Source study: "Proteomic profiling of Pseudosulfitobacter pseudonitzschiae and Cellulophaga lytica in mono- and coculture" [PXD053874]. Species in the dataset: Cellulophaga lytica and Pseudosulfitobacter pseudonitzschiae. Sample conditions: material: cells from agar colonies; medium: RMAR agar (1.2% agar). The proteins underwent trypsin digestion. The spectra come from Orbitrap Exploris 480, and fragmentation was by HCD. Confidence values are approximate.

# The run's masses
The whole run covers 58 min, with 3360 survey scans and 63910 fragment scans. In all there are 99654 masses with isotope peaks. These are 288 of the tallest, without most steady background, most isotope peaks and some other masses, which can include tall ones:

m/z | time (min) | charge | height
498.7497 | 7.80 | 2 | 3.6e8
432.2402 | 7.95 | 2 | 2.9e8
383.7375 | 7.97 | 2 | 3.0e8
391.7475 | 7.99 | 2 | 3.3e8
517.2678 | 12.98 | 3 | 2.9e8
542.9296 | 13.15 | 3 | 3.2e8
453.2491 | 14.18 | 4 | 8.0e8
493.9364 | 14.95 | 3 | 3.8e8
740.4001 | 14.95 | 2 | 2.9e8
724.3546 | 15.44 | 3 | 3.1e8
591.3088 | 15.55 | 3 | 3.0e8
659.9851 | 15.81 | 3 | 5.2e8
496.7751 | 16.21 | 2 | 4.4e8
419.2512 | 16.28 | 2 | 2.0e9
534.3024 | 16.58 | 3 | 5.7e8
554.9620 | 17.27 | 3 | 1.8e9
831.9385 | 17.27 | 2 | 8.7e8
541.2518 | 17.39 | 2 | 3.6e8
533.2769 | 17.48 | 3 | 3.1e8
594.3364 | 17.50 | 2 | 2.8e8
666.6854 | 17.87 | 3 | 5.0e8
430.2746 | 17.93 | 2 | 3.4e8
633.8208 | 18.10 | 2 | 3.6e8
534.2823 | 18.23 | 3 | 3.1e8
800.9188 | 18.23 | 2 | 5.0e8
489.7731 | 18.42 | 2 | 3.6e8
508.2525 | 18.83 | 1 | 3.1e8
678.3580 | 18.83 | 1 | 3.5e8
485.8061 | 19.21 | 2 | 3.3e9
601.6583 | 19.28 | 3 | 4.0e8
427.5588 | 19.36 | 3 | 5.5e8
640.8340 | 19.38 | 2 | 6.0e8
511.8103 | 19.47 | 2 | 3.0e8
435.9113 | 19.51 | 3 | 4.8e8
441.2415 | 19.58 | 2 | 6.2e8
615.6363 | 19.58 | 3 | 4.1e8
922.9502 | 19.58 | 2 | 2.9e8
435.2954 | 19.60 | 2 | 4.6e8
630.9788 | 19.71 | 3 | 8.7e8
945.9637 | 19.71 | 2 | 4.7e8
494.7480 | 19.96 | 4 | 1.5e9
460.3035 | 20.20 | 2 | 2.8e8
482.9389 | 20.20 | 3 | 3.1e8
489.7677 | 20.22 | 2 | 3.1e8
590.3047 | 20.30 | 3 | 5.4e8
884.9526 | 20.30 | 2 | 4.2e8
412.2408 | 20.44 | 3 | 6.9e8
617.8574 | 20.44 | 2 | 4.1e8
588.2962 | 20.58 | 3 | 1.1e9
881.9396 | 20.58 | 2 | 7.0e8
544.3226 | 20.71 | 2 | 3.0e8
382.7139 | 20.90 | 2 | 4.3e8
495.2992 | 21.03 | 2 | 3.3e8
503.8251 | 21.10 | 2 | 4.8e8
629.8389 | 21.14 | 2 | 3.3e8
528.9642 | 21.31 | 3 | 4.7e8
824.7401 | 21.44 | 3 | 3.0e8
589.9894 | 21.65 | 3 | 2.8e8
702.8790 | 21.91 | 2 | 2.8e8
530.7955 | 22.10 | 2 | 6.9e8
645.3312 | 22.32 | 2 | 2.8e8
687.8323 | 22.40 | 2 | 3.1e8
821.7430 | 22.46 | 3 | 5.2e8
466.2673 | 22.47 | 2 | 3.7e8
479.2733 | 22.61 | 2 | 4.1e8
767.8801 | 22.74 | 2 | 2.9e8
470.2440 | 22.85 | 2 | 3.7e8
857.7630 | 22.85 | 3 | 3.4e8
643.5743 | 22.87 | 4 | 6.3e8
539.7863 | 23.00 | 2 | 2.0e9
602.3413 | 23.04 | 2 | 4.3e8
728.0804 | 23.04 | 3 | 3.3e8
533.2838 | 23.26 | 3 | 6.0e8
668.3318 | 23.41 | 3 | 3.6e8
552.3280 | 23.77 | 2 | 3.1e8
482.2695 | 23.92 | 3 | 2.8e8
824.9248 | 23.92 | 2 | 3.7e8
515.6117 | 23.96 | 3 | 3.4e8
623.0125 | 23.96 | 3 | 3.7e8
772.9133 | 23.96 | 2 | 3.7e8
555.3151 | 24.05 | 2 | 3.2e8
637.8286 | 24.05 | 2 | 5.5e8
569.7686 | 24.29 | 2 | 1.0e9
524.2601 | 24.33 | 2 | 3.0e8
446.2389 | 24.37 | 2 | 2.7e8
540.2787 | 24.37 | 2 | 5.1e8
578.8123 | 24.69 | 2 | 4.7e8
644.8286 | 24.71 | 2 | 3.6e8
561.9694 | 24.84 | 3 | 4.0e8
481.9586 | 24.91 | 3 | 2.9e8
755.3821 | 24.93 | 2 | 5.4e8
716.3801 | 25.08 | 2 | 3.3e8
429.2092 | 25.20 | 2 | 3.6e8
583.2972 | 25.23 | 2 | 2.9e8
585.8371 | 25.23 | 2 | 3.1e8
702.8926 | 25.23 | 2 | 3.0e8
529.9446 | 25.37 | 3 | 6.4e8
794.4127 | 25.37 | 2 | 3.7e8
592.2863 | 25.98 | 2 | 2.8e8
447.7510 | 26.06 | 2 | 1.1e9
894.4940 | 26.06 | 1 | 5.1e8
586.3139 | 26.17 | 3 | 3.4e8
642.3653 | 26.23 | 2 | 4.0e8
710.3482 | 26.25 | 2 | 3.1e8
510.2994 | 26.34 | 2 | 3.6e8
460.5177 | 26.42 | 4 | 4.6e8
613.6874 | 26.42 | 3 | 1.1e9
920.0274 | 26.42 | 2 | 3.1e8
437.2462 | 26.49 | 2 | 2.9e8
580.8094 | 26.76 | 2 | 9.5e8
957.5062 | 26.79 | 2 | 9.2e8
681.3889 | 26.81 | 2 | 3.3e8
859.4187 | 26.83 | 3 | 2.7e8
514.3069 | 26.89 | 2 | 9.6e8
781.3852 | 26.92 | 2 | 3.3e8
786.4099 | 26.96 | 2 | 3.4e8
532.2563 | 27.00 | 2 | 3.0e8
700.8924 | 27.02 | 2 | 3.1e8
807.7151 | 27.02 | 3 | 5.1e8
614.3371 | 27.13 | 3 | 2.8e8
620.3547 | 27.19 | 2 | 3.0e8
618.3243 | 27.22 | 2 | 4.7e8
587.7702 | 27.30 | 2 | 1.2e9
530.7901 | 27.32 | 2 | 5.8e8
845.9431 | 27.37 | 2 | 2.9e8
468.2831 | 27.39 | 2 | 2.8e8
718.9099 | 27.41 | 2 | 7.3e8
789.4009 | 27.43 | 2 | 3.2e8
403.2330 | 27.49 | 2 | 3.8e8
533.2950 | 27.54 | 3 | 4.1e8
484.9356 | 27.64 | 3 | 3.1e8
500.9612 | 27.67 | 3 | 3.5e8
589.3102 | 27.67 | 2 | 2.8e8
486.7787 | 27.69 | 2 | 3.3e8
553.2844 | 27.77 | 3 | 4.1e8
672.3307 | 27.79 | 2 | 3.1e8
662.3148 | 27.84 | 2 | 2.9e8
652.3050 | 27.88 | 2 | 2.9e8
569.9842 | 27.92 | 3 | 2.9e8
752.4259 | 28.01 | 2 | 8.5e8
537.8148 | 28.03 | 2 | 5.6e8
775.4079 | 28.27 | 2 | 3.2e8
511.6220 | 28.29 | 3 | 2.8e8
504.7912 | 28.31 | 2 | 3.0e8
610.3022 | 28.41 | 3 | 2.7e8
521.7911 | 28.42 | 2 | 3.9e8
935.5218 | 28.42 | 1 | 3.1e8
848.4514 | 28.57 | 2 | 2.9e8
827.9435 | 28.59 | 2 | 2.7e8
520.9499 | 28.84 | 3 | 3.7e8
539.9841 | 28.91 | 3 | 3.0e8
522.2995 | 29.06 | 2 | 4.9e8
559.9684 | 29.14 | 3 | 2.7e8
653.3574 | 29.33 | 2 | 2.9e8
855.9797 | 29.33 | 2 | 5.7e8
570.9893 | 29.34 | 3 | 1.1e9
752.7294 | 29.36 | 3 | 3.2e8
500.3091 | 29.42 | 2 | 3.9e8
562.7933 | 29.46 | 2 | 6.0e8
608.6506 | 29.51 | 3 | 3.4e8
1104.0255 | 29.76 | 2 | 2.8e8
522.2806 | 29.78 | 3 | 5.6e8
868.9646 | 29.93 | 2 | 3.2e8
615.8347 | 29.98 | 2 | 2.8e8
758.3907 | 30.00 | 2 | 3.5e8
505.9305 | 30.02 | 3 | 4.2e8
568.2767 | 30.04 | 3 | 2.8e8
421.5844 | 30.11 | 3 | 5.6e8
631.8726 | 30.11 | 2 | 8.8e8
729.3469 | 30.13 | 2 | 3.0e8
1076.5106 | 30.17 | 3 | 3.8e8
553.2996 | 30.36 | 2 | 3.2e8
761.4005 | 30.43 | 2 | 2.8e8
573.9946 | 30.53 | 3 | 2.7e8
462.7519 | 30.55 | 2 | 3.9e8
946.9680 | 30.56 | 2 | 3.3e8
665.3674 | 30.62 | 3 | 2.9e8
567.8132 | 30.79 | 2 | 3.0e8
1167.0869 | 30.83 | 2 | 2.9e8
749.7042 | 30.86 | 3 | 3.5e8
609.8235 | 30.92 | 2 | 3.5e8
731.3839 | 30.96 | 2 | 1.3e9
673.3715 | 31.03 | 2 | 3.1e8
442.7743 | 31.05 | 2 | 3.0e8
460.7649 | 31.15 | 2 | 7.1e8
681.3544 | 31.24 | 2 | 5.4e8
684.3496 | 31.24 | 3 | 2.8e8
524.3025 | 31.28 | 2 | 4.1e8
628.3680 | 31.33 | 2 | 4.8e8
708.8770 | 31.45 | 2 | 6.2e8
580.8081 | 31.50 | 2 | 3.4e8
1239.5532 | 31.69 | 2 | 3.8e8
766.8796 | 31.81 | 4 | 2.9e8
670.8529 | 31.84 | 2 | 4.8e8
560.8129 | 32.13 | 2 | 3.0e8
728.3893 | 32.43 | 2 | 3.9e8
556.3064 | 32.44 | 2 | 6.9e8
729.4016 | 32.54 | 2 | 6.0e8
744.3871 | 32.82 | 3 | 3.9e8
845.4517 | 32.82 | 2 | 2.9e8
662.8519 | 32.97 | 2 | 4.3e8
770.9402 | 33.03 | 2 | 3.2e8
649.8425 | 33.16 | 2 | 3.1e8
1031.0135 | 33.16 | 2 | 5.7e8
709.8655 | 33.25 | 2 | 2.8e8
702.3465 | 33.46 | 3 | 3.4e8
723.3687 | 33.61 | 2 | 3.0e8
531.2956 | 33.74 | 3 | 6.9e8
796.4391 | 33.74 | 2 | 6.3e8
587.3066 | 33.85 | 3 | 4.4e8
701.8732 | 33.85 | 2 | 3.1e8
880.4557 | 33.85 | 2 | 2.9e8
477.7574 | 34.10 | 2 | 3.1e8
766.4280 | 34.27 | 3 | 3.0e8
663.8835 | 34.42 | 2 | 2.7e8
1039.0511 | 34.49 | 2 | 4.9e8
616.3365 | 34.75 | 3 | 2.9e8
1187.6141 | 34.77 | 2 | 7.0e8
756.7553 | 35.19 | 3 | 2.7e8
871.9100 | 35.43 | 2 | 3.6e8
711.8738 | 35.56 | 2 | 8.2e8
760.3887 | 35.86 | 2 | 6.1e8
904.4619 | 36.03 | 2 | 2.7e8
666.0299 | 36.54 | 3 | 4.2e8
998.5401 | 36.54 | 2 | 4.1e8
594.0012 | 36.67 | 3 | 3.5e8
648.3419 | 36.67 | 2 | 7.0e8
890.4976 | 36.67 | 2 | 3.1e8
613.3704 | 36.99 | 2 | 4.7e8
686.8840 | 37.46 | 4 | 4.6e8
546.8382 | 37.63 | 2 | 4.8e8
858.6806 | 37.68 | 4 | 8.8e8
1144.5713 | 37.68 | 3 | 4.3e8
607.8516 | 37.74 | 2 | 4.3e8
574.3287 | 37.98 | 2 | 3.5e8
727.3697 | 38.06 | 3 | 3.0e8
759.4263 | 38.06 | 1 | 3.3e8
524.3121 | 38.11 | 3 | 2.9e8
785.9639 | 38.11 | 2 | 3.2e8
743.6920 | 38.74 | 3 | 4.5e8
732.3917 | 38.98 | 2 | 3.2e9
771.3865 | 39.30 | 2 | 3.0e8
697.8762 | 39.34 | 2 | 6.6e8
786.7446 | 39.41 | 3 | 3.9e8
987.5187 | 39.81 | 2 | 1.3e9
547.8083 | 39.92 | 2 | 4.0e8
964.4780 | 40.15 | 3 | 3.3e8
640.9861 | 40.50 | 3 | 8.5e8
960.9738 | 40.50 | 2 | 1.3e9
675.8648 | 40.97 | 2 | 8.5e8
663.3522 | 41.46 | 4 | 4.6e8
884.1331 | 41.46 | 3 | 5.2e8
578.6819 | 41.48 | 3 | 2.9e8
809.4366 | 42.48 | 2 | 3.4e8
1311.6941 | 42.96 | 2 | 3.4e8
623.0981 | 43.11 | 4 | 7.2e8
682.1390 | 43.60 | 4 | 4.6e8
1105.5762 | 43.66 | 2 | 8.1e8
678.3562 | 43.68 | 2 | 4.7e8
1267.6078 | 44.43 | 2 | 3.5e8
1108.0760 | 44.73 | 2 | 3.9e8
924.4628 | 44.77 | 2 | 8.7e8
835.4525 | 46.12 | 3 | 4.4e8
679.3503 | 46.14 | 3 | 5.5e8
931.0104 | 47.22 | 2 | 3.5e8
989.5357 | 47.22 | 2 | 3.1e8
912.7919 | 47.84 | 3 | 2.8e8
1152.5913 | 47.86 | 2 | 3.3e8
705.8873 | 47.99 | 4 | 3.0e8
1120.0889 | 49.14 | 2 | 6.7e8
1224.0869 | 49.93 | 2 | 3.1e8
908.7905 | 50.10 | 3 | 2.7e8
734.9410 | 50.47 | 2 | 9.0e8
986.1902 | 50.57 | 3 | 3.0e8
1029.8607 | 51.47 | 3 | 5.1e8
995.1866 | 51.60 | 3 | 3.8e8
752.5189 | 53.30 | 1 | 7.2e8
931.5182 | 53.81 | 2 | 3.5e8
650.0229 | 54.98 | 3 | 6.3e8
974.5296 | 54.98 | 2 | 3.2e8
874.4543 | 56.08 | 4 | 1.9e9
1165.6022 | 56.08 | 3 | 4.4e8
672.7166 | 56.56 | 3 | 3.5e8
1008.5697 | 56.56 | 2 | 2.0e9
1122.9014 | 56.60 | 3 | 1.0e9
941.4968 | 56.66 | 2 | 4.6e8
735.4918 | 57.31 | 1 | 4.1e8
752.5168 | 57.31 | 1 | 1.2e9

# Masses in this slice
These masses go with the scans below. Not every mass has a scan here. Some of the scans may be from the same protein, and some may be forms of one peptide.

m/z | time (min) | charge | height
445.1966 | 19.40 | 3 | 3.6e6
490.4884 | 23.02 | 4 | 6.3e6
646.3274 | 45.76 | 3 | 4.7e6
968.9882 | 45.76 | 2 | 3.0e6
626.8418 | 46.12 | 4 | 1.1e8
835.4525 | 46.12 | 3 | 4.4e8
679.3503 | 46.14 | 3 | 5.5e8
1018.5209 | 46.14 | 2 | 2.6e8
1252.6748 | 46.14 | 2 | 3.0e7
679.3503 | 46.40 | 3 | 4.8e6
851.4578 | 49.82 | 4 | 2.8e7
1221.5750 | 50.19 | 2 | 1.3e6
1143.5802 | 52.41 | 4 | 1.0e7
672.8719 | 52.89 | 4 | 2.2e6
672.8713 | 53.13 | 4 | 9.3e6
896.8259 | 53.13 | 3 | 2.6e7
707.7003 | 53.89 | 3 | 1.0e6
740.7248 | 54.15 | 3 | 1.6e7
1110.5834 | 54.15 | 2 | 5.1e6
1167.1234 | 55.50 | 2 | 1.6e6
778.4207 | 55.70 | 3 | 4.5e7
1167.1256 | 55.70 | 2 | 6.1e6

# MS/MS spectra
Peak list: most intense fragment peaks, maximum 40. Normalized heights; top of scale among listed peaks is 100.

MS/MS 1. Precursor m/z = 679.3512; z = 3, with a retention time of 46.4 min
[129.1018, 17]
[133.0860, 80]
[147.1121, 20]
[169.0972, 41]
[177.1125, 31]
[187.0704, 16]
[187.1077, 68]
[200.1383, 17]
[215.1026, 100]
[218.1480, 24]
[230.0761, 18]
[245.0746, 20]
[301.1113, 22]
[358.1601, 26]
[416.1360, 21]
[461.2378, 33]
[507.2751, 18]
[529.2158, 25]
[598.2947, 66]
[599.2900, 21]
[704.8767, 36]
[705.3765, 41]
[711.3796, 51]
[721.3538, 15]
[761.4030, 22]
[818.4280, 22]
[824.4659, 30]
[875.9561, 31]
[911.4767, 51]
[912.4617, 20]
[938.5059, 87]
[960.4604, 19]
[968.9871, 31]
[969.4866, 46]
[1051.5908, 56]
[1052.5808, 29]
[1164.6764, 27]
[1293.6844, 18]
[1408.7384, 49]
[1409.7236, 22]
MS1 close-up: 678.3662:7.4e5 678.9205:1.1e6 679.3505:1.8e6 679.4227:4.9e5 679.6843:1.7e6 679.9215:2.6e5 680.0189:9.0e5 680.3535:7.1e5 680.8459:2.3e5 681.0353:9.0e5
Top candidate: VDADNIDELINLLHNEAK 99%
Protein: Electron transfer flavoprotein subunit beta (Celly_1955, F0RD76)
Peak annotations: b2+ (215.1026), y8+ (938.5059), a2+ (187.1077), y5+ (598.2947), y9+ (1051.5908), y16++ (911.4767), y6+ (711.3796), y12+ (1408.7384), y17++ iso1 (969.4866), y12++ iso1 (705.3765), y12++ (704.8767), y4+ (461.2378), y15++ (875.9561), y17++ (968.9871), y7+ (824.4659), y10+ (1164.6764), int. IDE (358.1601), y2+ (218.1480), y14++ (818.4280), y1+ (147.1121), y17-NH3++ (960.4604), int. DN (230.0761), y1-H2O+ (129.1018), y2-H2O+ (200.1383), int. DA (187.0704)

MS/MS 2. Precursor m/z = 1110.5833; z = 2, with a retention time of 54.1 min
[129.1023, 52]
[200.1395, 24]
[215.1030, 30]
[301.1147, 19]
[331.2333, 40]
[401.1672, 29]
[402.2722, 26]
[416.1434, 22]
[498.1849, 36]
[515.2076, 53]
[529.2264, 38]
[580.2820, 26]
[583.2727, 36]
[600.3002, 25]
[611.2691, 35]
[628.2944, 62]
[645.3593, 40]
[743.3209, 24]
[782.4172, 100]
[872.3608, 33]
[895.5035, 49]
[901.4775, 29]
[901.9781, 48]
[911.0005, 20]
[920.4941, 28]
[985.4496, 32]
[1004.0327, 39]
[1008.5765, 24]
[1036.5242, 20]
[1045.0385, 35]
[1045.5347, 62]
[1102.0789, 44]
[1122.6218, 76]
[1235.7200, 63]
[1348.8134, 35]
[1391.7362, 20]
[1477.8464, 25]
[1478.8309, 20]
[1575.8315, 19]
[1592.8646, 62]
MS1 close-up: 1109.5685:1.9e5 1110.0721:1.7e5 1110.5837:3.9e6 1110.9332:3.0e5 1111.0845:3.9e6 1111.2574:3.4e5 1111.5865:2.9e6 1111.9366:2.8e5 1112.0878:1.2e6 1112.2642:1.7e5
Against scan 1, this peptide measures about 184.12 Da heavier. The peaks in common include that scan's b2+. Moved by the same mass: that scan's y1+ to 331.2333 (y3+ here), y2+ to 402.2722 (y4+ here), y4+ to 645.3593 (y6+ here), y5+ to 782.4172 (y7+ here), y6+ to 895.5035 (y8+ here).
Top candidate: VDADNIDELINLLHNEAKAI 99%
Protein: Electron transfer flavoprotein subunit beta (Celly_1955, F0RD76)
Peak annotations: y7+ (782.4172), y10+ (1122.6218), y11+ (1235.7200), b6+ (628.2944), b19++ iso1 (1045.5347), y14+ (1592.8646), b5+ (515.2076), y8+ (895.5035), y16-NH3++ (901.9781), precursor-NH3++ (1102.0789), y3+ (331.2333), y6+ (645.3593), b5-NH3+ (498.1849), b6-NH3+ (611.2691), y12+ (1348.8134), b19++ (1045.0385), b8+ (872.3608), b9+ (985.4496), b2+ (215.1030), b4+ (401.1672), y16-H2O++ (901.4775), y4+ (402.2722), a6+ (600.3002), y13+ (1477.8464), b7+ (743.3209), y9+ (1008.5765), int. AK (200.1395), int. DADN (416.1434), b19-NH3++ (1036.5242), b14+ (1575.8315), int. ADN (301.1147)

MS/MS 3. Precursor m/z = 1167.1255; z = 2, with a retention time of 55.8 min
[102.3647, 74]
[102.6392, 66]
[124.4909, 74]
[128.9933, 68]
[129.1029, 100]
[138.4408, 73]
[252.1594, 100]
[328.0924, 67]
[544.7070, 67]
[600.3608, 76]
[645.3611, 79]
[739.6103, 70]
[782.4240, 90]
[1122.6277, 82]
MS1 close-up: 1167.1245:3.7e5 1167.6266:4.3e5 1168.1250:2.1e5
Against scan 2, the neutral mass is about 113.08 Da heavier. The peaks in common include scan 2's y6+, y7+ and y10+.
Top candidate: LVDADNIDELINLLHNEAKAI 60%; or other 40%
Protein: Electron transfer flavoprotein subunit beta (Celly_1955, F0RD76), if the peptide is right
Peak annotations: y7+ (782.4240), y10+ (1122.6277), y6+ (645.3611)

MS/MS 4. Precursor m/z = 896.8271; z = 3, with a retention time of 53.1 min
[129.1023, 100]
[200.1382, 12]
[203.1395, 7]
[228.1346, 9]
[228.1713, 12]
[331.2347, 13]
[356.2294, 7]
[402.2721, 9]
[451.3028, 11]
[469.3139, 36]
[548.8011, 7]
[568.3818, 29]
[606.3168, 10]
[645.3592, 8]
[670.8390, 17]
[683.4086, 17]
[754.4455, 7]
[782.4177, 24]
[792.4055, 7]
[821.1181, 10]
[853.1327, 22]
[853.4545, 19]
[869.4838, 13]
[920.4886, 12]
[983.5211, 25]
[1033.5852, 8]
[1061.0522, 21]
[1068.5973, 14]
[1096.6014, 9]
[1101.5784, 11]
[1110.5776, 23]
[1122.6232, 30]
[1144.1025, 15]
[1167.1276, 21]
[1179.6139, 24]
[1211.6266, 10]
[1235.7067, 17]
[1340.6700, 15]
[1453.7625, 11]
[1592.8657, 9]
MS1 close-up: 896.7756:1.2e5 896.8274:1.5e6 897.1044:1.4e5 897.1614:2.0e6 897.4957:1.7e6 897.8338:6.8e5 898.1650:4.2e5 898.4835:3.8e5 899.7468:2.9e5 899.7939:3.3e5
Compared with scan 2, the neutral mass is about 468.31 Da heavier. Recurring here: scan 2's y3+, y4+, y6+, y7+, y10+, y11+ and y14+. Shifted by that mass: scan 2's b2+ to 683.4086 (b7+ here), b5+ to 983.5211 (b10+ here), b6+ to 1096.6014 (b11+ here), b7+ to 1211.6266 (b12+ here), b8+ to 1340.6700 (b13+ here).
Top candidate: GAVKLVDADNIDELINLLHNEAKAI 99%
Protein: Electron transfer flavoprotein subunit beta (Celly_1955, F0RD76)
Peak annotations: b5+ (469.3139), y10+ (1122.6232), b6+ (568.3818), b10+ (983.5211), y7+ (782.4177), b22++ (1179.6139), y20++ (1110.5776), y21++ (1167.1276), y19++ (1061.0522), b13++ (670.8390), y11+ (1235.7067), b7+ (683.4086), b21++ (1144.1025), b13+ (1340.6700), y3+ (331.2347), a3+ (200.1382), int. VK (228.1713), y20-H2O++ (1101.5784), b14+ (1453.7625), b5-H2O+ (451.3028), b12+ (1211.6266), b12++ (606.3168), y22+++ (821.1181), y4+ (402.2721), b11+ (1096.6014), y14+ (1592.8657), b3+ (228.1346), y6+ (645.3592), b8+ (754.4455), b11++ (548.8011), b4+ (356.2294), y2+ (203.1395)

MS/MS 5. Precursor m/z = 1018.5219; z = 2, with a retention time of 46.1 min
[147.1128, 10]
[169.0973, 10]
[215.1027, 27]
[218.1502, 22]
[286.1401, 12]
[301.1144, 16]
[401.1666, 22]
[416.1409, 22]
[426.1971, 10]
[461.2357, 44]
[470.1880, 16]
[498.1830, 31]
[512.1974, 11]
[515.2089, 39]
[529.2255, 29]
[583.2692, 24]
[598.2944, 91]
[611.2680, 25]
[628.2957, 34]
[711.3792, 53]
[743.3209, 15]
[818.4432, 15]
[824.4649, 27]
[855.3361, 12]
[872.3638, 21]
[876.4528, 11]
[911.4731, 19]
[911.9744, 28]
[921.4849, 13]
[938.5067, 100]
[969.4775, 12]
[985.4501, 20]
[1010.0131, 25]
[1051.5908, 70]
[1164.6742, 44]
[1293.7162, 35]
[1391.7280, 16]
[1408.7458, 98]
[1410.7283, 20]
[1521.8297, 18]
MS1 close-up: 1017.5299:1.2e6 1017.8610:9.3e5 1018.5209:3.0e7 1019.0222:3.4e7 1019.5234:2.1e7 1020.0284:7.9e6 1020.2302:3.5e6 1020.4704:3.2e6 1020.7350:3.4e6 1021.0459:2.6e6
Same neutral mass as scan 1, at another charge and at about the same time. Shared peaks include scan 1's y6+, y7+, y8+, y9+, y10+, y12+, y14++ and y16++.
Top candidate: VDADNIDELINLLHNEAK 99%
Protein: Electron transfer flavoprotein subunit beta (Celly_1955, F0RD76)
Peak annotations: y8+ (938.5067), y12+ (1408.7458), y5+ (598.2944), y9+ (1051.5908), y6+ (711.3792), y10+ (1164.6742), y4+ (461.2357), b5+ (515.2089), y11+ (1293.7162), b6+ (628.2957), b5-NH3+ (498.1830), y16++ iso1 (911.9744), y7+ (824.4649), b2+ (215.1027), precursor-NH3++ (1010.0131), b6-NH3+ (611.2680), y2+ (218.1502), int. DADN (416.1409), b4+ (401.1666), b8+ (872.3638), b9+ (985.4501), y16++ (911.4731), y13+ (1521.8297), y12-NH3+ (1391.7280), int. ADN (301.1144), b7+ (743.3209), y14++ (818.4432), y8-NH3+ (921.4849), b8-NH3+ (855.3361), b3+ (286.1401), y1+ (147.1128)

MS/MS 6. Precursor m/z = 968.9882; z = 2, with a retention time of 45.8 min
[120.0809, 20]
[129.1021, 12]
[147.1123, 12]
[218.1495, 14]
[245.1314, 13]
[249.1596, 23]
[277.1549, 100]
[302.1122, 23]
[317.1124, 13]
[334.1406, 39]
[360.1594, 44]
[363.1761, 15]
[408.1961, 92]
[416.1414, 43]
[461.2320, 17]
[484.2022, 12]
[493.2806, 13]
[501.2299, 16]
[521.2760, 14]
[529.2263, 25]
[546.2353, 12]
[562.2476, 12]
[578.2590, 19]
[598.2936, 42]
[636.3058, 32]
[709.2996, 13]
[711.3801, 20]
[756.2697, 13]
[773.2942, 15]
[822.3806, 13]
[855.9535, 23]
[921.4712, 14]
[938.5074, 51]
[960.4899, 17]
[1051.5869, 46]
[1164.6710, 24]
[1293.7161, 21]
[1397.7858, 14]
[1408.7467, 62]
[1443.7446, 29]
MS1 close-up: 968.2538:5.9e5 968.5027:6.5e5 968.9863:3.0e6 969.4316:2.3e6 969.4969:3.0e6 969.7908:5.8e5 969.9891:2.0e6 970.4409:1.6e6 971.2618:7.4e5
Relative to scan 5, the neutral mass is about 99.07 Da lighter. The peaks in common include scan 5's y4+, y5+, y6+, y8+, y9+, y10+, y11+ and y12+. Shifted by that mass: that scan's b5+ to 416.1414 (b4+ here), b6+ to 529.2263 (b5+ here), b8+ to 773.2942 (b7+ here).
Top candidate: DADNIDELINLLHNEAK 99%
Protein: Electron transfer flavoprotein subunit beta (Celly_1955, F0RD76)
Peak annotations: y12+ (1408.7467), y8+ (938.5074), y9+ (1051.5869), b4+ (416.1414), y5+ (598.2936), b5+ (529.2263), y10+ (1164.6710), y11+ (1293.7161), y6+ (711.3801), y4+ (461.2320), a5+ (501.2299), b7+ (773.2942), y8-NH3+ (921.4712), y2+ (218.1495), b7-NH3+ (756.2697), y1+ (147.1123), y1-H2O+ (129.1021)

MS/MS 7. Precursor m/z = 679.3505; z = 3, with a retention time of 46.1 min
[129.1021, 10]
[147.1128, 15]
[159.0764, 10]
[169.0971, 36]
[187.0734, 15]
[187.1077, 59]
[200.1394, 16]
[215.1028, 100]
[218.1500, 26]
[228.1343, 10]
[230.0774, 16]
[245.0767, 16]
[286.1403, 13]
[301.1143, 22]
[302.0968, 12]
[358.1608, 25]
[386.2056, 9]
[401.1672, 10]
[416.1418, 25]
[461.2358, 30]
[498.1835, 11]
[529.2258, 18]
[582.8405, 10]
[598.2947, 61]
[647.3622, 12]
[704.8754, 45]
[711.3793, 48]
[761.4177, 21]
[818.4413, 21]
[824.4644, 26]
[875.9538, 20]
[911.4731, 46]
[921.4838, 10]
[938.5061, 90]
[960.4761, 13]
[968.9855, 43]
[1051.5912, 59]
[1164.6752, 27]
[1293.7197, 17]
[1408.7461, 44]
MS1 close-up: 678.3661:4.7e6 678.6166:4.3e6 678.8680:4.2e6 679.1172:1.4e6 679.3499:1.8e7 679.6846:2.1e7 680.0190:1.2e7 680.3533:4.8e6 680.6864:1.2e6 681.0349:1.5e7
Same neutral mass as scan 5, in a different charge state and at about the same time. Recurring here: that scan's y7+, y8+, y9+, y10+, y11+, y12+, y14++ and y16++.
Top candidate: VDADNIDELINLLHNEAK 99%
Protein: Electron transfer flavoprotein subunit beta (Celly_1955, F0RD76)
Peak annotations: b2+ (215.1028), y8+ (938.5061), y5+ (598.2947), y9+ (1051.5912), a2+ (187.1077), y6+ (711.3793), y16++ (911.4731), y12++ (704.8754), y12+ (1408.7461), y17++ (968.9855), y4+ (461.2358), y10+ (1164.6752), y2+ (218.1500), y7+ (824.4644), int. DADN (416.1418), int. IDE (358.1608), int. ADN (301.1143), y13++ (761.4177), y14++ (818.4413), y15++ (875.9538), y11+ (1293.7197), int. DE (245.0767), y2-H2O+ (200.1394), int. DN (230.0774), y1+ (147.1128), int. DA (187.0734), b3+ (286.1403), y17-NH3++ (960.4761), y11++ (647.3622), int. DAD (302.0968), b5-NH3+ (498.1835), b4+ (401.1672), y10++ (582.8405), int. NI (228.1343), y1-H2O+ (129.1021), int. DA-CO (159.0764), y8-NH3+ (921.4838)

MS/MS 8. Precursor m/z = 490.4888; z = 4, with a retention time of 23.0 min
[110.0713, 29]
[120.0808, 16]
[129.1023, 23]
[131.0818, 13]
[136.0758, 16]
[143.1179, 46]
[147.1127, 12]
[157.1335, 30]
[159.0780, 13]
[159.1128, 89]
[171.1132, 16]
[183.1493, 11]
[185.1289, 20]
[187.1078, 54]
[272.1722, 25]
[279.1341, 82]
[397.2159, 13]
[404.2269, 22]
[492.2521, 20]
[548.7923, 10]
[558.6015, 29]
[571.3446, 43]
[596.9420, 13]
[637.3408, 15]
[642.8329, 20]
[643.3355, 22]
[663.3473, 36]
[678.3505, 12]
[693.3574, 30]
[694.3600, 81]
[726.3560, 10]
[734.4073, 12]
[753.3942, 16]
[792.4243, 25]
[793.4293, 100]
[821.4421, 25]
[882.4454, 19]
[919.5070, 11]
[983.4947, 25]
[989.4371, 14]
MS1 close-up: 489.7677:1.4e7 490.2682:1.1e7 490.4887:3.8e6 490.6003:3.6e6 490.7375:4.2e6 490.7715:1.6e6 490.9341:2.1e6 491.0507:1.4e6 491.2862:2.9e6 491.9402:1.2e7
Top candidate: unassigned

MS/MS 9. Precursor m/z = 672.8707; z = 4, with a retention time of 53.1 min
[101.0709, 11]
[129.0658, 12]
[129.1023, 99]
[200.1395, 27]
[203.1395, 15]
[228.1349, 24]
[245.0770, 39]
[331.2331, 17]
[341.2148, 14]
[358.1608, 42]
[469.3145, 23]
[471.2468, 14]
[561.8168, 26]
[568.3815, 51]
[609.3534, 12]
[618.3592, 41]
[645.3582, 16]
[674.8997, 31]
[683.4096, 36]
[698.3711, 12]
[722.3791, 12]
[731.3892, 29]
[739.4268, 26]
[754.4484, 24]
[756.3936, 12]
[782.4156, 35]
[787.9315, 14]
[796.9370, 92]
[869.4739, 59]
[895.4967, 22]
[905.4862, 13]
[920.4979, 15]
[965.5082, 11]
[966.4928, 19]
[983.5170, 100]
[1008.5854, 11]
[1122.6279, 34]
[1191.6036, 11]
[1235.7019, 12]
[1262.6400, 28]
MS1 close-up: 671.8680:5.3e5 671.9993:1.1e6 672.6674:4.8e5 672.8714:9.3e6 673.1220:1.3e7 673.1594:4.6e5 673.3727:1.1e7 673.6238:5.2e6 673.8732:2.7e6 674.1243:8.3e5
The same neutral mass as scan 4, in a different charge state and at about the same time. Recurring here: that scan's b8+, b10+, y2+, y3+, y6+, y7+, y10+ and y11+.
Top candidate: GAVKLVDADNIDELINLLHNEAKAI 99%
Protein: Electron transfer flavoprotein subunit beta (Celly_1955, F0RD76)
Peak annotations: b10+ (983.5170), y14++ (796.9370), b9+ (869.4739), b6+ (568.3815), int. IDE (358.1608), y11++ (618.3592), int. DE (245.0770), b7+ (683.4096), y7+ (782.4156), y10+ (1122.6279), y12++ (674.8997), a3+ (200.1395), y10++ (561.8168), y13++ (739.4268), b8+ (754.4484), b3+ (228.1349), b5+ (469.3145), y8+ (895.4967), b10-NH3+ (966.4928), y3+ (331.2331), y6+ (645.3582), y2+ (203.1395), y14-H2O++ (787.9315), int. IDEL (471.2468), y11+ (1235.7019), y11-H2O++ (609.3534), b2+ (129.0658), b10-H2O+ (965.5082), a2+ (101.0709), y9+ (1008.5854)

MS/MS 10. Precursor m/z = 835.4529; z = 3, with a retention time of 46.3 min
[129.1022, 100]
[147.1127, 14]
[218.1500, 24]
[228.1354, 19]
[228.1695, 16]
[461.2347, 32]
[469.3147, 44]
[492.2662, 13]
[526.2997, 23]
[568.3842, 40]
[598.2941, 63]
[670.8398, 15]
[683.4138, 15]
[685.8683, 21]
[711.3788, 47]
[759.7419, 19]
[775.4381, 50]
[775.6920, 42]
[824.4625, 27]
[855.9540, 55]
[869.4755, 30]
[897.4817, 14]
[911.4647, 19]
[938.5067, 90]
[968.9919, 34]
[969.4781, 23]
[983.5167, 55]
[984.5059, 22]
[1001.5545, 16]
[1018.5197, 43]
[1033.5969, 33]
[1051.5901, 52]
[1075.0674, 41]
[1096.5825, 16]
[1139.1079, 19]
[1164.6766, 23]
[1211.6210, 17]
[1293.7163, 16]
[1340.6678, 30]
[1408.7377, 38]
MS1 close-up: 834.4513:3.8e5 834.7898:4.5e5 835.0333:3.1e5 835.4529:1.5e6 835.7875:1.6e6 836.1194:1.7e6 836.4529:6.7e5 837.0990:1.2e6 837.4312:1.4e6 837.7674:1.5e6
Compared with scan 9, the neutral mass is about 184.12 Da lighter. The peaks in common include scan 9's b3+, b5+, b6+, b7+, b9+ and b10+. Moved by the same mass: that scan's y3+ to 147.1127 (y1+ here), y6+ to 461.2347 (y4+ here), y7+ to 598.2941 (y5+ here), y8+ to 711.3788 (y6+ here), y9+ to 824.4625 (y7+ here).
Top candidate: GAVKLVDADNIDELINLLHNEAK 99%
Protein: Electron transfer flavoprotein subunit beta (Celly_1955, F0RD76)
Peak annotations: y1-H2O+ (129.1022), y8+ (938.5067), y5+ (598.2941), b10+ (983.5167), y9+ (1051.5901), y6+ (711.3788), b5+ (469.3147), y18++ (1018.5197), y19++ (1075.0674), b6+ (568.3842), y12+ (1408.7377), y17++ (968.9919), y4+ (461.2347), b13+ (1340.6678), b9+ (869.4755), y7+ (824.4625), y2+ (218.1500), y9++ (526.2997), y10+ (1164.6766), y20+++ (759.7419), b3+ (228.1354), y16++ (911.4647), y20++ (1139.1079), b12+ (1211.6210), int. VK (228.1695), y11+ (1293.7163), b13++ (670.8398), b7+ (683.4138), b17++ (897.4817), y1+ (147.1127), b10++ (492.2662)

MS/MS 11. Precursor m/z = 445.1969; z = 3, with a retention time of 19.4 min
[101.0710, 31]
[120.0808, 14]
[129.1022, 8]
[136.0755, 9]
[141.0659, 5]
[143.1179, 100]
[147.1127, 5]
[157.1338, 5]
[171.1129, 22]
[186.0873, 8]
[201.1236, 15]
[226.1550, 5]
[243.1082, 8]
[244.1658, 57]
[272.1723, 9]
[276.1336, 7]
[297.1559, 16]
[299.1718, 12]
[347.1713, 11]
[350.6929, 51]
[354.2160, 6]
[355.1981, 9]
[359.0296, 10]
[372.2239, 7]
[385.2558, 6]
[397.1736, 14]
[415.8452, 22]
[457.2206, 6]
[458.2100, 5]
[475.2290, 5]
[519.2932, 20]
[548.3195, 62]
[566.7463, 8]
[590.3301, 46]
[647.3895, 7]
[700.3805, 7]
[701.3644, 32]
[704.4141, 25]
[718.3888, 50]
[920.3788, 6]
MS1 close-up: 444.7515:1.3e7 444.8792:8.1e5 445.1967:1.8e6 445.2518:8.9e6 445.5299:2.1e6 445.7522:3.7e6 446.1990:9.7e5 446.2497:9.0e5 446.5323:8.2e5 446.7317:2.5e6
Top candidate: no confident match

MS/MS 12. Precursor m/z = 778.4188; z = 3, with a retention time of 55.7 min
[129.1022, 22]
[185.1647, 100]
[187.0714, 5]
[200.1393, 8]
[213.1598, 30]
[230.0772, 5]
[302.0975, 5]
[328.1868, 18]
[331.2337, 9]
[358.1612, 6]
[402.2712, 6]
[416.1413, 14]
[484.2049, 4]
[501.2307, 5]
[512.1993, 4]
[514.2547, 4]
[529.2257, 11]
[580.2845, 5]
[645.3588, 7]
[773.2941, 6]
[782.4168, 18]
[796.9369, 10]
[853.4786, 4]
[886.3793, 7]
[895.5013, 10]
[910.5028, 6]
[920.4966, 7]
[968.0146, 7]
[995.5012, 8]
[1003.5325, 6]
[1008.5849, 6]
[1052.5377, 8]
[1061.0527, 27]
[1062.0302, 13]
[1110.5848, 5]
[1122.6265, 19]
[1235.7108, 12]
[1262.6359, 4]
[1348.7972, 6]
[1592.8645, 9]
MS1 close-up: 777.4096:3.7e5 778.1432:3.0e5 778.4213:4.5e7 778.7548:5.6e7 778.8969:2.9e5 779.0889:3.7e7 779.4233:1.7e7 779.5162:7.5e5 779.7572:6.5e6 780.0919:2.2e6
Compared with scan 2, this peptide measures about 113.08 Da heavier. Recurring here: that scan's y6+, y7+, y8+, y9+, y10+, y11+, y12+ and y14+. Shifted by that mass: scan 2's b2+ to 328.1868 (b3+ here), b4+ to 514.2547 (b5+ here).
Top candidate: LVDADNIDELINLLHNEAKAI 99%
Protein: Electron transfer flavoprotein subunit beta (Celly_1955, F0RD76)
Peak annotations: a2+ (185.1647), b2+ (213.1598), y19++ (1061.0527), y10+ (1122.6265), y7+ (782.4168), b3+ (328.1868), int. DADN (416.1413), y11+ (1235.7108), y8+ (895.5013), y14++ (796.9369), y14+ (1592.8645), y3+ (331.2337), int. AK (200.1393), y19-NH3++ (1052.5377), y6+ (645.3588), y17++ (968.0146), y16++ (910.5028), y18++ (1003.5325), y12+ (1348.7972), int. IDE (358.1612), y4+ (402.2712), y9+ (1008.5849), int. DAD (302.0975), int. DA (187.0714), int. DN (230.0772), y20++ (1110.5848), y15++ (853.4786), b5+ (514.2547)

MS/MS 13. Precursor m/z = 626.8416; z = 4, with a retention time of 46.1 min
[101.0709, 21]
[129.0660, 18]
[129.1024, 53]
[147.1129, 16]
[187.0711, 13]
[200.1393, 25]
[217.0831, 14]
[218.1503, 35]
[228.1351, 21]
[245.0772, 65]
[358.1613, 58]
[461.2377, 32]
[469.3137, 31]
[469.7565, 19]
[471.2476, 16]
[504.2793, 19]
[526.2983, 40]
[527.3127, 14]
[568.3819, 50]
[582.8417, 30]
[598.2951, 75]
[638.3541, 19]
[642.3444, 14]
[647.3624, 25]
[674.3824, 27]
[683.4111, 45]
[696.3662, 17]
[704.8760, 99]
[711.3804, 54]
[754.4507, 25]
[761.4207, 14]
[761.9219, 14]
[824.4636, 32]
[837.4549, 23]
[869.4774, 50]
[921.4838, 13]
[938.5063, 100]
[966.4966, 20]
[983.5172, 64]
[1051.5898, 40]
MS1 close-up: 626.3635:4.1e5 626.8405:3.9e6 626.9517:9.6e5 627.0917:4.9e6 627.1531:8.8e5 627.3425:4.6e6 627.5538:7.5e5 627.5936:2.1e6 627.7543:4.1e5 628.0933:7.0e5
The same neutral mass as scan 10, in a different charge state and at about the same time. The peaks in common include that scan's y2+, y4+, y5+, y6+, y7+, y8+, y9+ and y9++.
Top candidate: GAVKLVDADNIDELINLLHNEAK 99%
Protein: Electron transfer flavoprotein subunit beta (Celly_1955, F0RD76)
Peak annotations: y8+ (938.5063), y12++ (704.8760), y5+ (598.2951), int. DE (245.0772), b10+ (983.5172), int. IDE (358.1613), y6+ (711.3804), y1-H2O+ (129.1024), b6+ (568.3819), b9+ (869.4774), b7+ (683.4111), y9++ (526.2983), y9+ (1051.5898), y2+ (218.1503), y7+ (824.4636), y4+ (461.2377), b5+ (469.3137), y10++ (582.8417), b8+ (754.4507), y11++ (647.3624), a3+ (200.1393), a2+ (101.0709), b3+ (228.1351), b10-NH3+ (966.4966), y8++ (469.7565), y11-H2O++ (638.3541), b2+ (129.0660), y12-NH3++ (696.3662), y1+ (147.1129), int. IDEL (471.2476), int. DE-CO (217.0831), y13++ iso1 (761.9219), y13++ (761.4207), y8-NH3+ (921.4838), int. DA (187.0711)

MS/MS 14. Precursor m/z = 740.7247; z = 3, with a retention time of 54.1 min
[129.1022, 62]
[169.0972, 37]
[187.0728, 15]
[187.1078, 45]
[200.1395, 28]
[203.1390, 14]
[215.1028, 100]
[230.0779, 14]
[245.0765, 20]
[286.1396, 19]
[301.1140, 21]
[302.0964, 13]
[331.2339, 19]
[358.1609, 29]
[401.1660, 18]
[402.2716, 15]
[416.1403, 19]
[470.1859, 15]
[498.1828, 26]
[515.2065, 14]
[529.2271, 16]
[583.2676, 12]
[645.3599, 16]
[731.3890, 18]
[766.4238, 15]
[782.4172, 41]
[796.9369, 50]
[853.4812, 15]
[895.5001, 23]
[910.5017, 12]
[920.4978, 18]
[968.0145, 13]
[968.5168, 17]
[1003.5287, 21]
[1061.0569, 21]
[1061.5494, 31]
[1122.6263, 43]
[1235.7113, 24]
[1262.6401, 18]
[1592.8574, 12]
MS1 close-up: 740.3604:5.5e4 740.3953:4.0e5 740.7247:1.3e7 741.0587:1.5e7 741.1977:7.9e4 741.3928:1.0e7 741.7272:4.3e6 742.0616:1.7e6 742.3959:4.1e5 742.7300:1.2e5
The same neutral mass as scan 2, in a different charge state and at about the same time. Recurring here: that scan's y3+, y4+, y6+, y7+, y8+, y10+, y11+ and y14+.
Top candidate: VDADNIDELINLLHNEAKAI 99%
Protein: Electron transfer flavoprotein subunit beta (Celly_1955, F0RD76)
Peak annotations: b2+ (215.1028), y14++ (796.9369), a2+ (187.1078), y10+ (1122.6263), y7+ (782.4172), int. IDE (358.1609), int. AK (200.1395), b5-NH3+ (498.1828), y11+ (1235.7113), y8+ (895.5001), int. ADN (301.1140), y18++ (1003.5287), int. DE (245.0765), int. DADN (416.1403), y3+ (331.2339), b3+ (286.1396), b4+ (401.1660), y17++ iso1 (968.5168), y6+ (645.3599), y4+ (402.2716), int. DA (187.0728), y15++ (853.4812), int. DN (230.0779), b5+ (515.2065), y2+ (203.1390), y17++ (968.0145), int. DAD (302.0964), y14+ (1592.8574), y16++ (910.5017)

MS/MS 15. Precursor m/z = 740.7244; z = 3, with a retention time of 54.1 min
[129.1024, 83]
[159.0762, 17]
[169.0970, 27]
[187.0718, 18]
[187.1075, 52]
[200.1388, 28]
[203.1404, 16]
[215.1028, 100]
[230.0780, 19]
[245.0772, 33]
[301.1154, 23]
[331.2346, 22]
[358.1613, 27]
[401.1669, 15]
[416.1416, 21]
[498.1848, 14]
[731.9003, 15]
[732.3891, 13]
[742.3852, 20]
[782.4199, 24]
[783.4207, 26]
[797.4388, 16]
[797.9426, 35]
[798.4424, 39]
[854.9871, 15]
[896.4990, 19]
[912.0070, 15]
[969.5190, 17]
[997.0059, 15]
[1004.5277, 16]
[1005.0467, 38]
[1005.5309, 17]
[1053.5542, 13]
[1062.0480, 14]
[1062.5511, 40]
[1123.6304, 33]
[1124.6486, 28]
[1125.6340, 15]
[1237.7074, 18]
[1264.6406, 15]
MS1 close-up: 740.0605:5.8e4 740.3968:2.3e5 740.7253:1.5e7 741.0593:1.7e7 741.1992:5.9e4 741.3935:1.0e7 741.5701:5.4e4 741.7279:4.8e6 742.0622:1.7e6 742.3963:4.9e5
The same neutral mass as scan 2, in a different charge state and at about the same time. Shared peaks include scan 2's b2+, b4+, y3+ and y7+.
Top candidate: VDADNIDELINLLHNEAKAI 90%
Protein: Electron transfer flavoprotein subunit beta (Celly_1955, F0RD76)
Peak annotations: b2+ (215.1028), a2+ (187.1075), int. IDE (358.1613), y7+ (782.4199), int. ADN (301.1154), y3+ (331.2346), int. DADN (416.1416), y2+ (203.1404), b4+ (401.1669), b5-NH3+ (498.1848)

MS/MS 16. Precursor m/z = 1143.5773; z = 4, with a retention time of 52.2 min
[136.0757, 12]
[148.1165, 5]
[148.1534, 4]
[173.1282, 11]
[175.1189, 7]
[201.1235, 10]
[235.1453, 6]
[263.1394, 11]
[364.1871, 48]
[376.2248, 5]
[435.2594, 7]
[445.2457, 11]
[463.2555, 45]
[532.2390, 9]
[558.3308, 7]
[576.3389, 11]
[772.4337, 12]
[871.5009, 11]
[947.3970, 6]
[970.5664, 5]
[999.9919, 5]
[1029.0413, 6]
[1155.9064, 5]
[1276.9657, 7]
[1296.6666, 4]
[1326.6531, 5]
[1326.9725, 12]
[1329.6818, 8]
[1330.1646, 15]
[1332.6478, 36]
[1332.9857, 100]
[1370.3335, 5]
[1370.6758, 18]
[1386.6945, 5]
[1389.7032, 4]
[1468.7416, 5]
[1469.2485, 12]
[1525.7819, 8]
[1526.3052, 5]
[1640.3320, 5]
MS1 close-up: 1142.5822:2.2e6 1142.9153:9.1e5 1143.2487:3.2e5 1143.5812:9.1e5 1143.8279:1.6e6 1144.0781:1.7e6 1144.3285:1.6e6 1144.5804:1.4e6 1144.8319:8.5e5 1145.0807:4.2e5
Top candidate: not identified

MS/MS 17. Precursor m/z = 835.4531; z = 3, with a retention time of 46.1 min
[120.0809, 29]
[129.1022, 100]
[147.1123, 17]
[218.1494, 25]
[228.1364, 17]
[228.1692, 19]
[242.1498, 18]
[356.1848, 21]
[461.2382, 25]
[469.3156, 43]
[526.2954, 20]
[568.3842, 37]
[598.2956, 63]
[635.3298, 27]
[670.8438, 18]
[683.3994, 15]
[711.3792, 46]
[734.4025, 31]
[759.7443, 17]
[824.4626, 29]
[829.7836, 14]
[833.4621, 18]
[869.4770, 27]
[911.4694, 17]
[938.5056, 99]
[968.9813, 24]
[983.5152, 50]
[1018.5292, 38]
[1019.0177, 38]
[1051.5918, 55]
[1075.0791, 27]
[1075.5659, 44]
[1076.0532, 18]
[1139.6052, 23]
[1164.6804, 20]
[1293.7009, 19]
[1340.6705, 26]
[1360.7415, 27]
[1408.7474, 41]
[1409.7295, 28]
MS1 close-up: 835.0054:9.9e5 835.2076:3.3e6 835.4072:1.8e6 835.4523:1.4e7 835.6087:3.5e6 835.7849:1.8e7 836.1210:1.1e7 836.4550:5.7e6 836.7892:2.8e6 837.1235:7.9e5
Same neutral mass as scan 13, at another charge and at about the same time. The peaks in common include that scan's y2+, y4+, y5+, y6+, y7+, y8+, y9+ and y9++.
Top candidate: GAVKLVDADNIDELINLLHNEAK 99%
Protein: Electron transfer flavoprotein subunit beta (Celly_1955, F0RD76)
Peak annotations: y1-H2O+ (129.1022), y8+ (938.5056), y5+ (598.2956), y9+ (1051.5918), b10+ (983.5152), y6+ (711.3792), b5+ (469.3156), y12+ (1408.7474), y18++ (1018.5292), b6+ (568.3842), y7+ (824.4626), b9+ (869.4770), y19++ (1075.0791), b13+ (1340.6705), y4+ (461.2382), y2+ (218.1494), y17++ (968.9813), y9++ (526.2954), y10+ (1164.6804), int. VK (228.1692), y11+ (1293.7009), b13++ (670.8438), b3+ (228.1364), y16++ (911.4694), y1+ (147.1123), y20+++ (759.7443), b7+ (683.3994), precursor-NH3+++ (829.7836)

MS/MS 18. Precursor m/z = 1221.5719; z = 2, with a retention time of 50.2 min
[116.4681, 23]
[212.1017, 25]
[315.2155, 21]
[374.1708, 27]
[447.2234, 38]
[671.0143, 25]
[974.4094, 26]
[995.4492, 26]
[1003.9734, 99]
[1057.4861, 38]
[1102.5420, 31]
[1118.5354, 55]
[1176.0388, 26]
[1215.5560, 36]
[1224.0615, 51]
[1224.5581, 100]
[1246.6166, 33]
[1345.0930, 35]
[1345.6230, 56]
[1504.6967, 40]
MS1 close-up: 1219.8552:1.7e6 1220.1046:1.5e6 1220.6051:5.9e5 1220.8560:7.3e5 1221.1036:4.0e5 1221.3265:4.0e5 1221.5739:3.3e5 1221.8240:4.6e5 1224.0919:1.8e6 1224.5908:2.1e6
Top candidate: unidentified

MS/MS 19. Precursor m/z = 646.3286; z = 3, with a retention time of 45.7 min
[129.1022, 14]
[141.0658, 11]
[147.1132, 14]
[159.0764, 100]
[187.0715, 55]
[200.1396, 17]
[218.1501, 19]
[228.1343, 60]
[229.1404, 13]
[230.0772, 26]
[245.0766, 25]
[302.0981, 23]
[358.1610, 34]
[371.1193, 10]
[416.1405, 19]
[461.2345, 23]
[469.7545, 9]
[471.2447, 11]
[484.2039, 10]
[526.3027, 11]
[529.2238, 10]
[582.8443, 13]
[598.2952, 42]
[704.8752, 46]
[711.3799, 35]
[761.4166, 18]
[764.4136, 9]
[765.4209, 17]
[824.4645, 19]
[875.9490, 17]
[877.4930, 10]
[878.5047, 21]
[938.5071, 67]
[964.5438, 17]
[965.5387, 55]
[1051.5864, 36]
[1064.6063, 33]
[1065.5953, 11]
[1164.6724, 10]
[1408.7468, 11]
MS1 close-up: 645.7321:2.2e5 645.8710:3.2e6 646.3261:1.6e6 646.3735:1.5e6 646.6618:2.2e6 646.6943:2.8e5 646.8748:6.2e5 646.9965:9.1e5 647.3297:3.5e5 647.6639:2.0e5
The same neutral mass as scan 6, in a different charge state and at about the same time. The peaks in common include scan 6's y2+, y4+, y5+, y6+, y8+, y9+, y10+ and y12+.
Top candidate: DADNIDELINLLHNEAK 99%
Protein: Electron transfer flavoprotein subunit beta (Celly_1955, F0RD76)
Peak annotations: a2+ (159.0764), y8+ (938.5071), int. NI (228.1343), b2+ (187.0715), y12++ (704.8752), y5+ (598.2952), y9+ (1051.5864), y6+ (711.3799), int. IDE (358.1610), int. DN (230.0772), int. DE (245.0766), b3+ (302.0981), y4+ (461.2345), b4+ (416.1405), y7+ (824.4645), y2+ (218.1501), y13++ (761.4166), y15++ (875.9490), y2-H2O+ (200.1396), y1-H2O+ (129.1022), y1+ (147.1132), y10++ (582.8443), int. NI iso1 (229.1404), y9++ (526.3027), int. IDEL (471.2447), y12+ (1408.7468), y10+ (1164.6724), b5+ (529.2238), y8++ (469.7545)

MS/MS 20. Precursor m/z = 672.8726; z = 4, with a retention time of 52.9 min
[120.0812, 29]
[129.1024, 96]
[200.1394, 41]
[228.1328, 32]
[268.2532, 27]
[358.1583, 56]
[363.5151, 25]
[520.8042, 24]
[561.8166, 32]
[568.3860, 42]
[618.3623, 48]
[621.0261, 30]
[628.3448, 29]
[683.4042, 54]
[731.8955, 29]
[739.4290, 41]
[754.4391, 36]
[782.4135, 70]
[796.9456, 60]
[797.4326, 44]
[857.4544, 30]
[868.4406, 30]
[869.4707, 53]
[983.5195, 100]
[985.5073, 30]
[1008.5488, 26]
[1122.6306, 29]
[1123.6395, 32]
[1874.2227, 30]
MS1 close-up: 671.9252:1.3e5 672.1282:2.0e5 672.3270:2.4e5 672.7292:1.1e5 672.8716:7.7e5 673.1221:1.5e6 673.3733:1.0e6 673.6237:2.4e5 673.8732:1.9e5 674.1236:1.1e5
The same neutral mass as scan 4, in a different charge state and at about the same time. The peaks in common include scan 4's b3+, b6+, b7+, b8+, b10+, y7+ and y10+.
Top candidate: GAVKLVDADNIDELINLLHNEAKAI 90%
Protein: Electron transfer flavoprotein subunit beta (Celly_1955, F0RD76)
Peak annotations: b10+ (983.5195), y7+ (782.4135), y14++ (796.9456), int. IDE (358.1583), b7+ (683.4042), b9+ (869.4707), y11++ (618.3623), b6+ (568.3860), a3+ (200.1394), y13++ (739.4290), b8+ (754.4391), y10++ (561.8166), y10+ iso1 (1123.6395), b3+ (228.1328), y10+ (1122.6306)

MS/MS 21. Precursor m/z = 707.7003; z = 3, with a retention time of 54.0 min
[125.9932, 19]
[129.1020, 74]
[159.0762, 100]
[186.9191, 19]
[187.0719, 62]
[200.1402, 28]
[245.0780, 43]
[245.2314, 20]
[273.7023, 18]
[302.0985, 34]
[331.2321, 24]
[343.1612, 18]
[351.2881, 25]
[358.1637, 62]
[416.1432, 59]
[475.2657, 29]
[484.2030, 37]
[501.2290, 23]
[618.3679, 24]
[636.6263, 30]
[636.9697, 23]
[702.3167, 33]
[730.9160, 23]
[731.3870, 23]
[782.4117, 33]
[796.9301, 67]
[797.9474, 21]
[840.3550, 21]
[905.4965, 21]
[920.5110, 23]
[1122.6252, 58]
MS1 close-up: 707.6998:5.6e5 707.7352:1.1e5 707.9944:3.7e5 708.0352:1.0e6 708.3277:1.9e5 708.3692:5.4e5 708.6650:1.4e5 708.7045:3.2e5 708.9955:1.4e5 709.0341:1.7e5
Against scan 15, this peptide measures about 99.07 Da lighter. Recurring here: scan 15's y3+ and y7+. Shifted by that mass: scan 15's b4+ to 302.0985 (b3+ here).
Top candidate: DADNIDELINLLHNEAKAI 90%
Protein: Electron transfer flavoprotein subunit beta (Celly_1955, F0RD76)
Peak annotations: a2+ (159.0762), y14++ (796.9301), int. IDE (358.1637), b2+ (187.0719), b4+ (416.1432), y10+ (1122.6252), int. DE (245.0780), b3+ (302.0985), y7+ (782.4117), int. AK (200.1402), y11++ (618.3679), y3+ (331.2321), y13-NH3++ (730.9160), int. DNI (343.1612)

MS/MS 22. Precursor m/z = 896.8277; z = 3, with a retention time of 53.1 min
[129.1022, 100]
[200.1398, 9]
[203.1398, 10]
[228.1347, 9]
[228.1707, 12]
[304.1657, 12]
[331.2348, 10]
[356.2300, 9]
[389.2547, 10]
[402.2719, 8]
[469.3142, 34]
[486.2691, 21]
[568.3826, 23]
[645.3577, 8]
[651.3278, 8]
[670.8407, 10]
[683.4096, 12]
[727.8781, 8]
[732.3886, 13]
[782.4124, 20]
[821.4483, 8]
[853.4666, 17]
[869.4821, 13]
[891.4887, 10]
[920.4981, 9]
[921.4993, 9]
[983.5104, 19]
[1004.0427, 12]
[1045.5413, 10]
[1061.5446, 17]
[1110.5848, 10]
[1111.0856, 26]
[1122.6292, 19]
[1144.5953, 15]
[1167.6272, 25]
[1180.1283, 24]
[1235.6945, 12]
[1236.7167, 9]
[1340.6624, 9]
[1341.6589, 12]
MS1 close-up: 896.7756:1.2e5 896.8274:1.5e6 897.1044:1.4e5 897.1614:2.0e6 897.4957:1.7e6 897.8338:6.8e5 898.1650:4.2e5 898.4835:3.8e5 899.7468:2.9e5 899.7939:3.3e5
The same neutral mass as scan 20, at another charge and at about the same time. Recurring here: that scan's b3+, b6+, b7+, b9+, b10+, y7+ and y10+.
Top candidate: GAVKLVDADNIDELINLLHNEAKAI 99%
Protein: Electron transfer flavoprotein subunit beta (Celly_1955, F0RD76)
Peak annotations: b5+ (469.3142), y20++ iso1 (1111.0856), b6+ (568.3826), y7+ (782.4124), y10+ (1122.6292), b10+ (983.5104), b9+ (869.4821), int. VK (228.1707), b7+ (683.4096), b13+ iso1 (1341.6589), y20++ (1110.5848), b13++ (670.8407), y3+ (331.2348), y2+ (203.1398), a3+ (200.1398), b3+ (228.1347), b4+ (356.2300), b13+ (1340.6624), y6+ (645.3577), y4+ (402.2719)

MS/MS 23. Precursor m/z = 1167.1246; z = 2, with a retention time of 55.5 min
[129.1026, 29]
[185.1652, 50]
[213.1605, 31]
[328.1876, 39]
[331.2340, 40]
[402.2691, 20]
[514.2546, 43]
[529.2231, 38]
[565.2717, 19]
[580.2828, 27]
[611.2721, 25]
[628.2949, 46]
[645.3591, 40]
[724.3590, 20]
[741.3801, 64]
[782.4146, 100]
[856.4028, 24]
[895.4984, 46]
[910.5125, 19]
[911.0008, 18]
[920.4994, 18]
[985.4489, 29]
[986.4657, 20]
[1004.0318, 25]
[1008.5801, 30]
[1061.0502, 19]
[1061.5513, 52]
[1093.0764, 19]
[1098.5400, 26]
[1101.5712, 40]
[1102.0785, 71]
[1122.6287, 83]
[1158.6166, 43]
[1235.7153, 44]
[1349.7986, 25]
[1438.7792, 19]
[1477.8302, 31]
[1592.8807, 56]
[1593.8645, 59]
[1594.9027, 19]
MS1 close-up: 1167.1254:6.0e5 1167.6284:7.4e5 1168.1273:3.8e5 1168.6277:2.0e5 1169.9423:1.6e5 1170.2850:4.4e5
The same neutral mass as scan 12, in a different charge state and at about the same time. The peaks in common include that scan's y7+, y8+, y9+, y10+, y11+, y14+, y16++ and y19++.
Top candidate: LVDADNIDELINLLHNEAKAI 99%
Protein: Electron transfer flavoprotein subunit beta (Celly_1955, F0RD76)
Peak annotations: y7+ (782.4146), y10+ (1122.6287), y20-NH3++ (1102.0785), b7+ (741.3801), y14+ (1592.8807), a2+ (185.1652), y8+ (895.4984), b6+ (628.2949), y11+ (1235.7153), precursor-NH3++ (1158.6166), b5+ (514.2546), y3+ (331.2340), b20++ (1101.5712), y6+ (645.3591), b3+ (328.1876), b2+ (213.1605), y13+ (1477.8302), y9+ (1008.5801), b9+ (985.4489), b10+ (1098.5400), b6-NH3+ (611.2721), b8+ (856.4028), y4+ (402.2691), b7-NH3+ (724.3590), y16++ (910.5125), y19++ (1061.0502), b20-NH3++ (1093.0764)

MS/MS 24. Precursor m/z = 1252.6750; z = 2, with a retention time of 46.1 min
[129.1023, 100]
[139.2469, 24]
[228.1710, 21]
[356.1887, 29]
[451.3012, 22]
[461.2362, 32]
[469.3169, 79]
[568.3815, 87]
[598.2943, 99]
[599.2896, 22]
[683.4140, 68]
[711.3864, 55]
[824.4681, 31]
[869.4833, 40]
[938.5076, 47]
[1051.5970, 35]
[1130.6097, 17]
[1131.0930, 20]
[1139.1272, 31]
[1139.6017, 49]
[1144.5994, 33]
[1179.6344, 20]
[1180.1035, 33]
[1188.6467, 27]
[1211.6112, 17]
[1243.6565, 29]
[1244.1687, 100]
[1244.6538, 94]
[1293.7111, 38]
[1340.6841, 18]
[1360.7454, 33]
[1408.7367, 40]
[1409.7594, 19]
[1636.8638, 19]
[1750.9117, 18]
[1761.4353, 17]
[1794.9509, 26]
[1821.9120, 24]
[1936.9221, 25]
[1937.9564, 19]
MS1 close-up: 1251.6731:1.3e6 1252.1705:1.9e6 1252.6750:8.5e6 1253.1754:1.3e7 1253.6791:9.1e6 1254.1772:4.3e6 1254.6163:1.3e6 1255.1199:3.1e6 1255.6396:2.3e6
Same neutral mass as scan 10, in a different charge state and at about the same time. The peaks in common include scan 10's y5+, y6+, y7+, y8+, y9+, y11+, y12+ and y20++.
Top candidate: GAVKLVDADNIDELINLLHNEAK 99%
Protein: Electron transfer flavoprotein subunit beta (Celly_1955, F0RD76)
Peak annotations: y1-H2O+ (129.1023), precursor-NH3++ (1244.1687), y5+ (598.2943), b6+ (568.3815), b5+ (469.3169), b7+ (683.4140), y6+ (711.3864), y8+ (938.5076), y12+ (1408.7367), b9+ (869.4833), y11+ (1293.7111), y9+ (1051.5970), y4+ (461.2362), y7+ (824.4681), y20++ (1139.1272), precursor-H2O++ (1243.6565), y21++ (1188.6467), y16+ (1821.9120), b5-H2O+ (451.3012), int. VK (228.1710), b22++ (1179.6344), b13+ (1340.6841), y15+ (1750.9117), y20-NH3++ (1130.6097), b12+ (1211.6112)

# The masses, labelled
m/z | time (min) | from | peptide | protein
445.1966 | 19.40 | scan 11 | unknown | -
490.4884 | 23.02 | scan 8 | unknown | -
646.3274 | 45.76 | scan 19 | DADNIDELINLLHNEAK | Electron transfer flavoprotein subunit beta (F0RD76)
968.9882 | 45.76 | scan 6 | DADNIDELINLLHNEAK | Electron transfer flavoprotein subunit beta (F0RD76)
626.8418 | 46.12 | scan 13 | GAVKLVDADNIDELINLLHNEAK | Electron transfer flavoprotein subunit beta (F0RD76)
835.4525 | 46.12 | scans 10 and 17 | GAVKLVDADNIDELINLLHNEAK | Electron transfer flavoprotein subunit beta (F0RD76)
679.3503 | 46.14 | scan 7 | VDADNIDELINLLHNEAK | Electron transfer flavoprotein subunit beta (F0RD76)
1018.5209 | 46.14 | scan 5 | VDADNIDELINLLHNEAK | Electron transfer flavoprotein subunit beta (F0RD76)
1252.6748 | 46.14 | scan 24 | GAVKLVDADNIDELINLLHNEAK | Electron transfer flavoprotein subunit beta (F0RD76)
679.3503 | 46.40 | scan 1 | VDADNIDELINLLHNEAK | Electron transfer flavoprotein subunit beta (F0RD76)
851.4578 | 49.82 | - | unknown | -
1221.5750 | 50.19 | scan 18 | unknown | -
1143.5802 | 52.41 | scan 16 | unknown | -
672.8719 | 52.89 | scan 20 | GAVKLVDADNIDELINLLHNEAKAI | Electron transfer flavoprotein subunit beta (F0RD76)
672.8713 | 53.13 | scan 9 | GAVKLVDADNIDELINLLHNEAKAI | Electron transfer flavoprotein subunit beta (F0RD76)
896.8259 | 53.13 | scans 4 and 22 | GAVKLVDADNIDELINLLHNEAKAI | Electron transfer flavoprotein subunit beta (F0RD76)
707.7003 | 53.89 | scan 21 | DADNIDELINLLHNEAKAI | Electron transfer flavoprotein subunit beta (F0RD76)
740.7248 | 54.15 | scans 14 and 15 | VDADNIDELINLLHNEAKAI | Electron transfer flavoprotein subunit beta (F0RD76)
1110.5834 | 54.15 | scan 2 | VDADNIDELINLLHNEAKAI | Electron transfer flavoprotein subunit beta (F0RD76)
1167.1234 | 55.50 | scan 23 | LVDADNIDELINLLHNEAKAI | Electron transfer flavoprotein subunit beta (F0RD76)
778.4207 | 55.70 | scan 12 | LVDADNIDELINLLHNEAKAI | Electron transfer flavoprotein subunit beta (F0RD76)
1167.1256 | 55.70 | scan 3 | LVDADNIDELINLLHNEAKAI (uncertain) | Electron transfer flavoprotein subunit beta (F0RD76), if the peptide is right

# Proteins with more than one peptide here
- Scans 1, 2, 4, 5, 6, 7, 9, 10, 12, 13, 14, 15, 17, 19, 20, 21, 22, 23 and 24: 7 peptides of Electron transfer flavoprotein subunit beta (Celly_1955, F0RD76). These scans cover residues 224-248 of its 248 residues. Scan 3 may belong here too.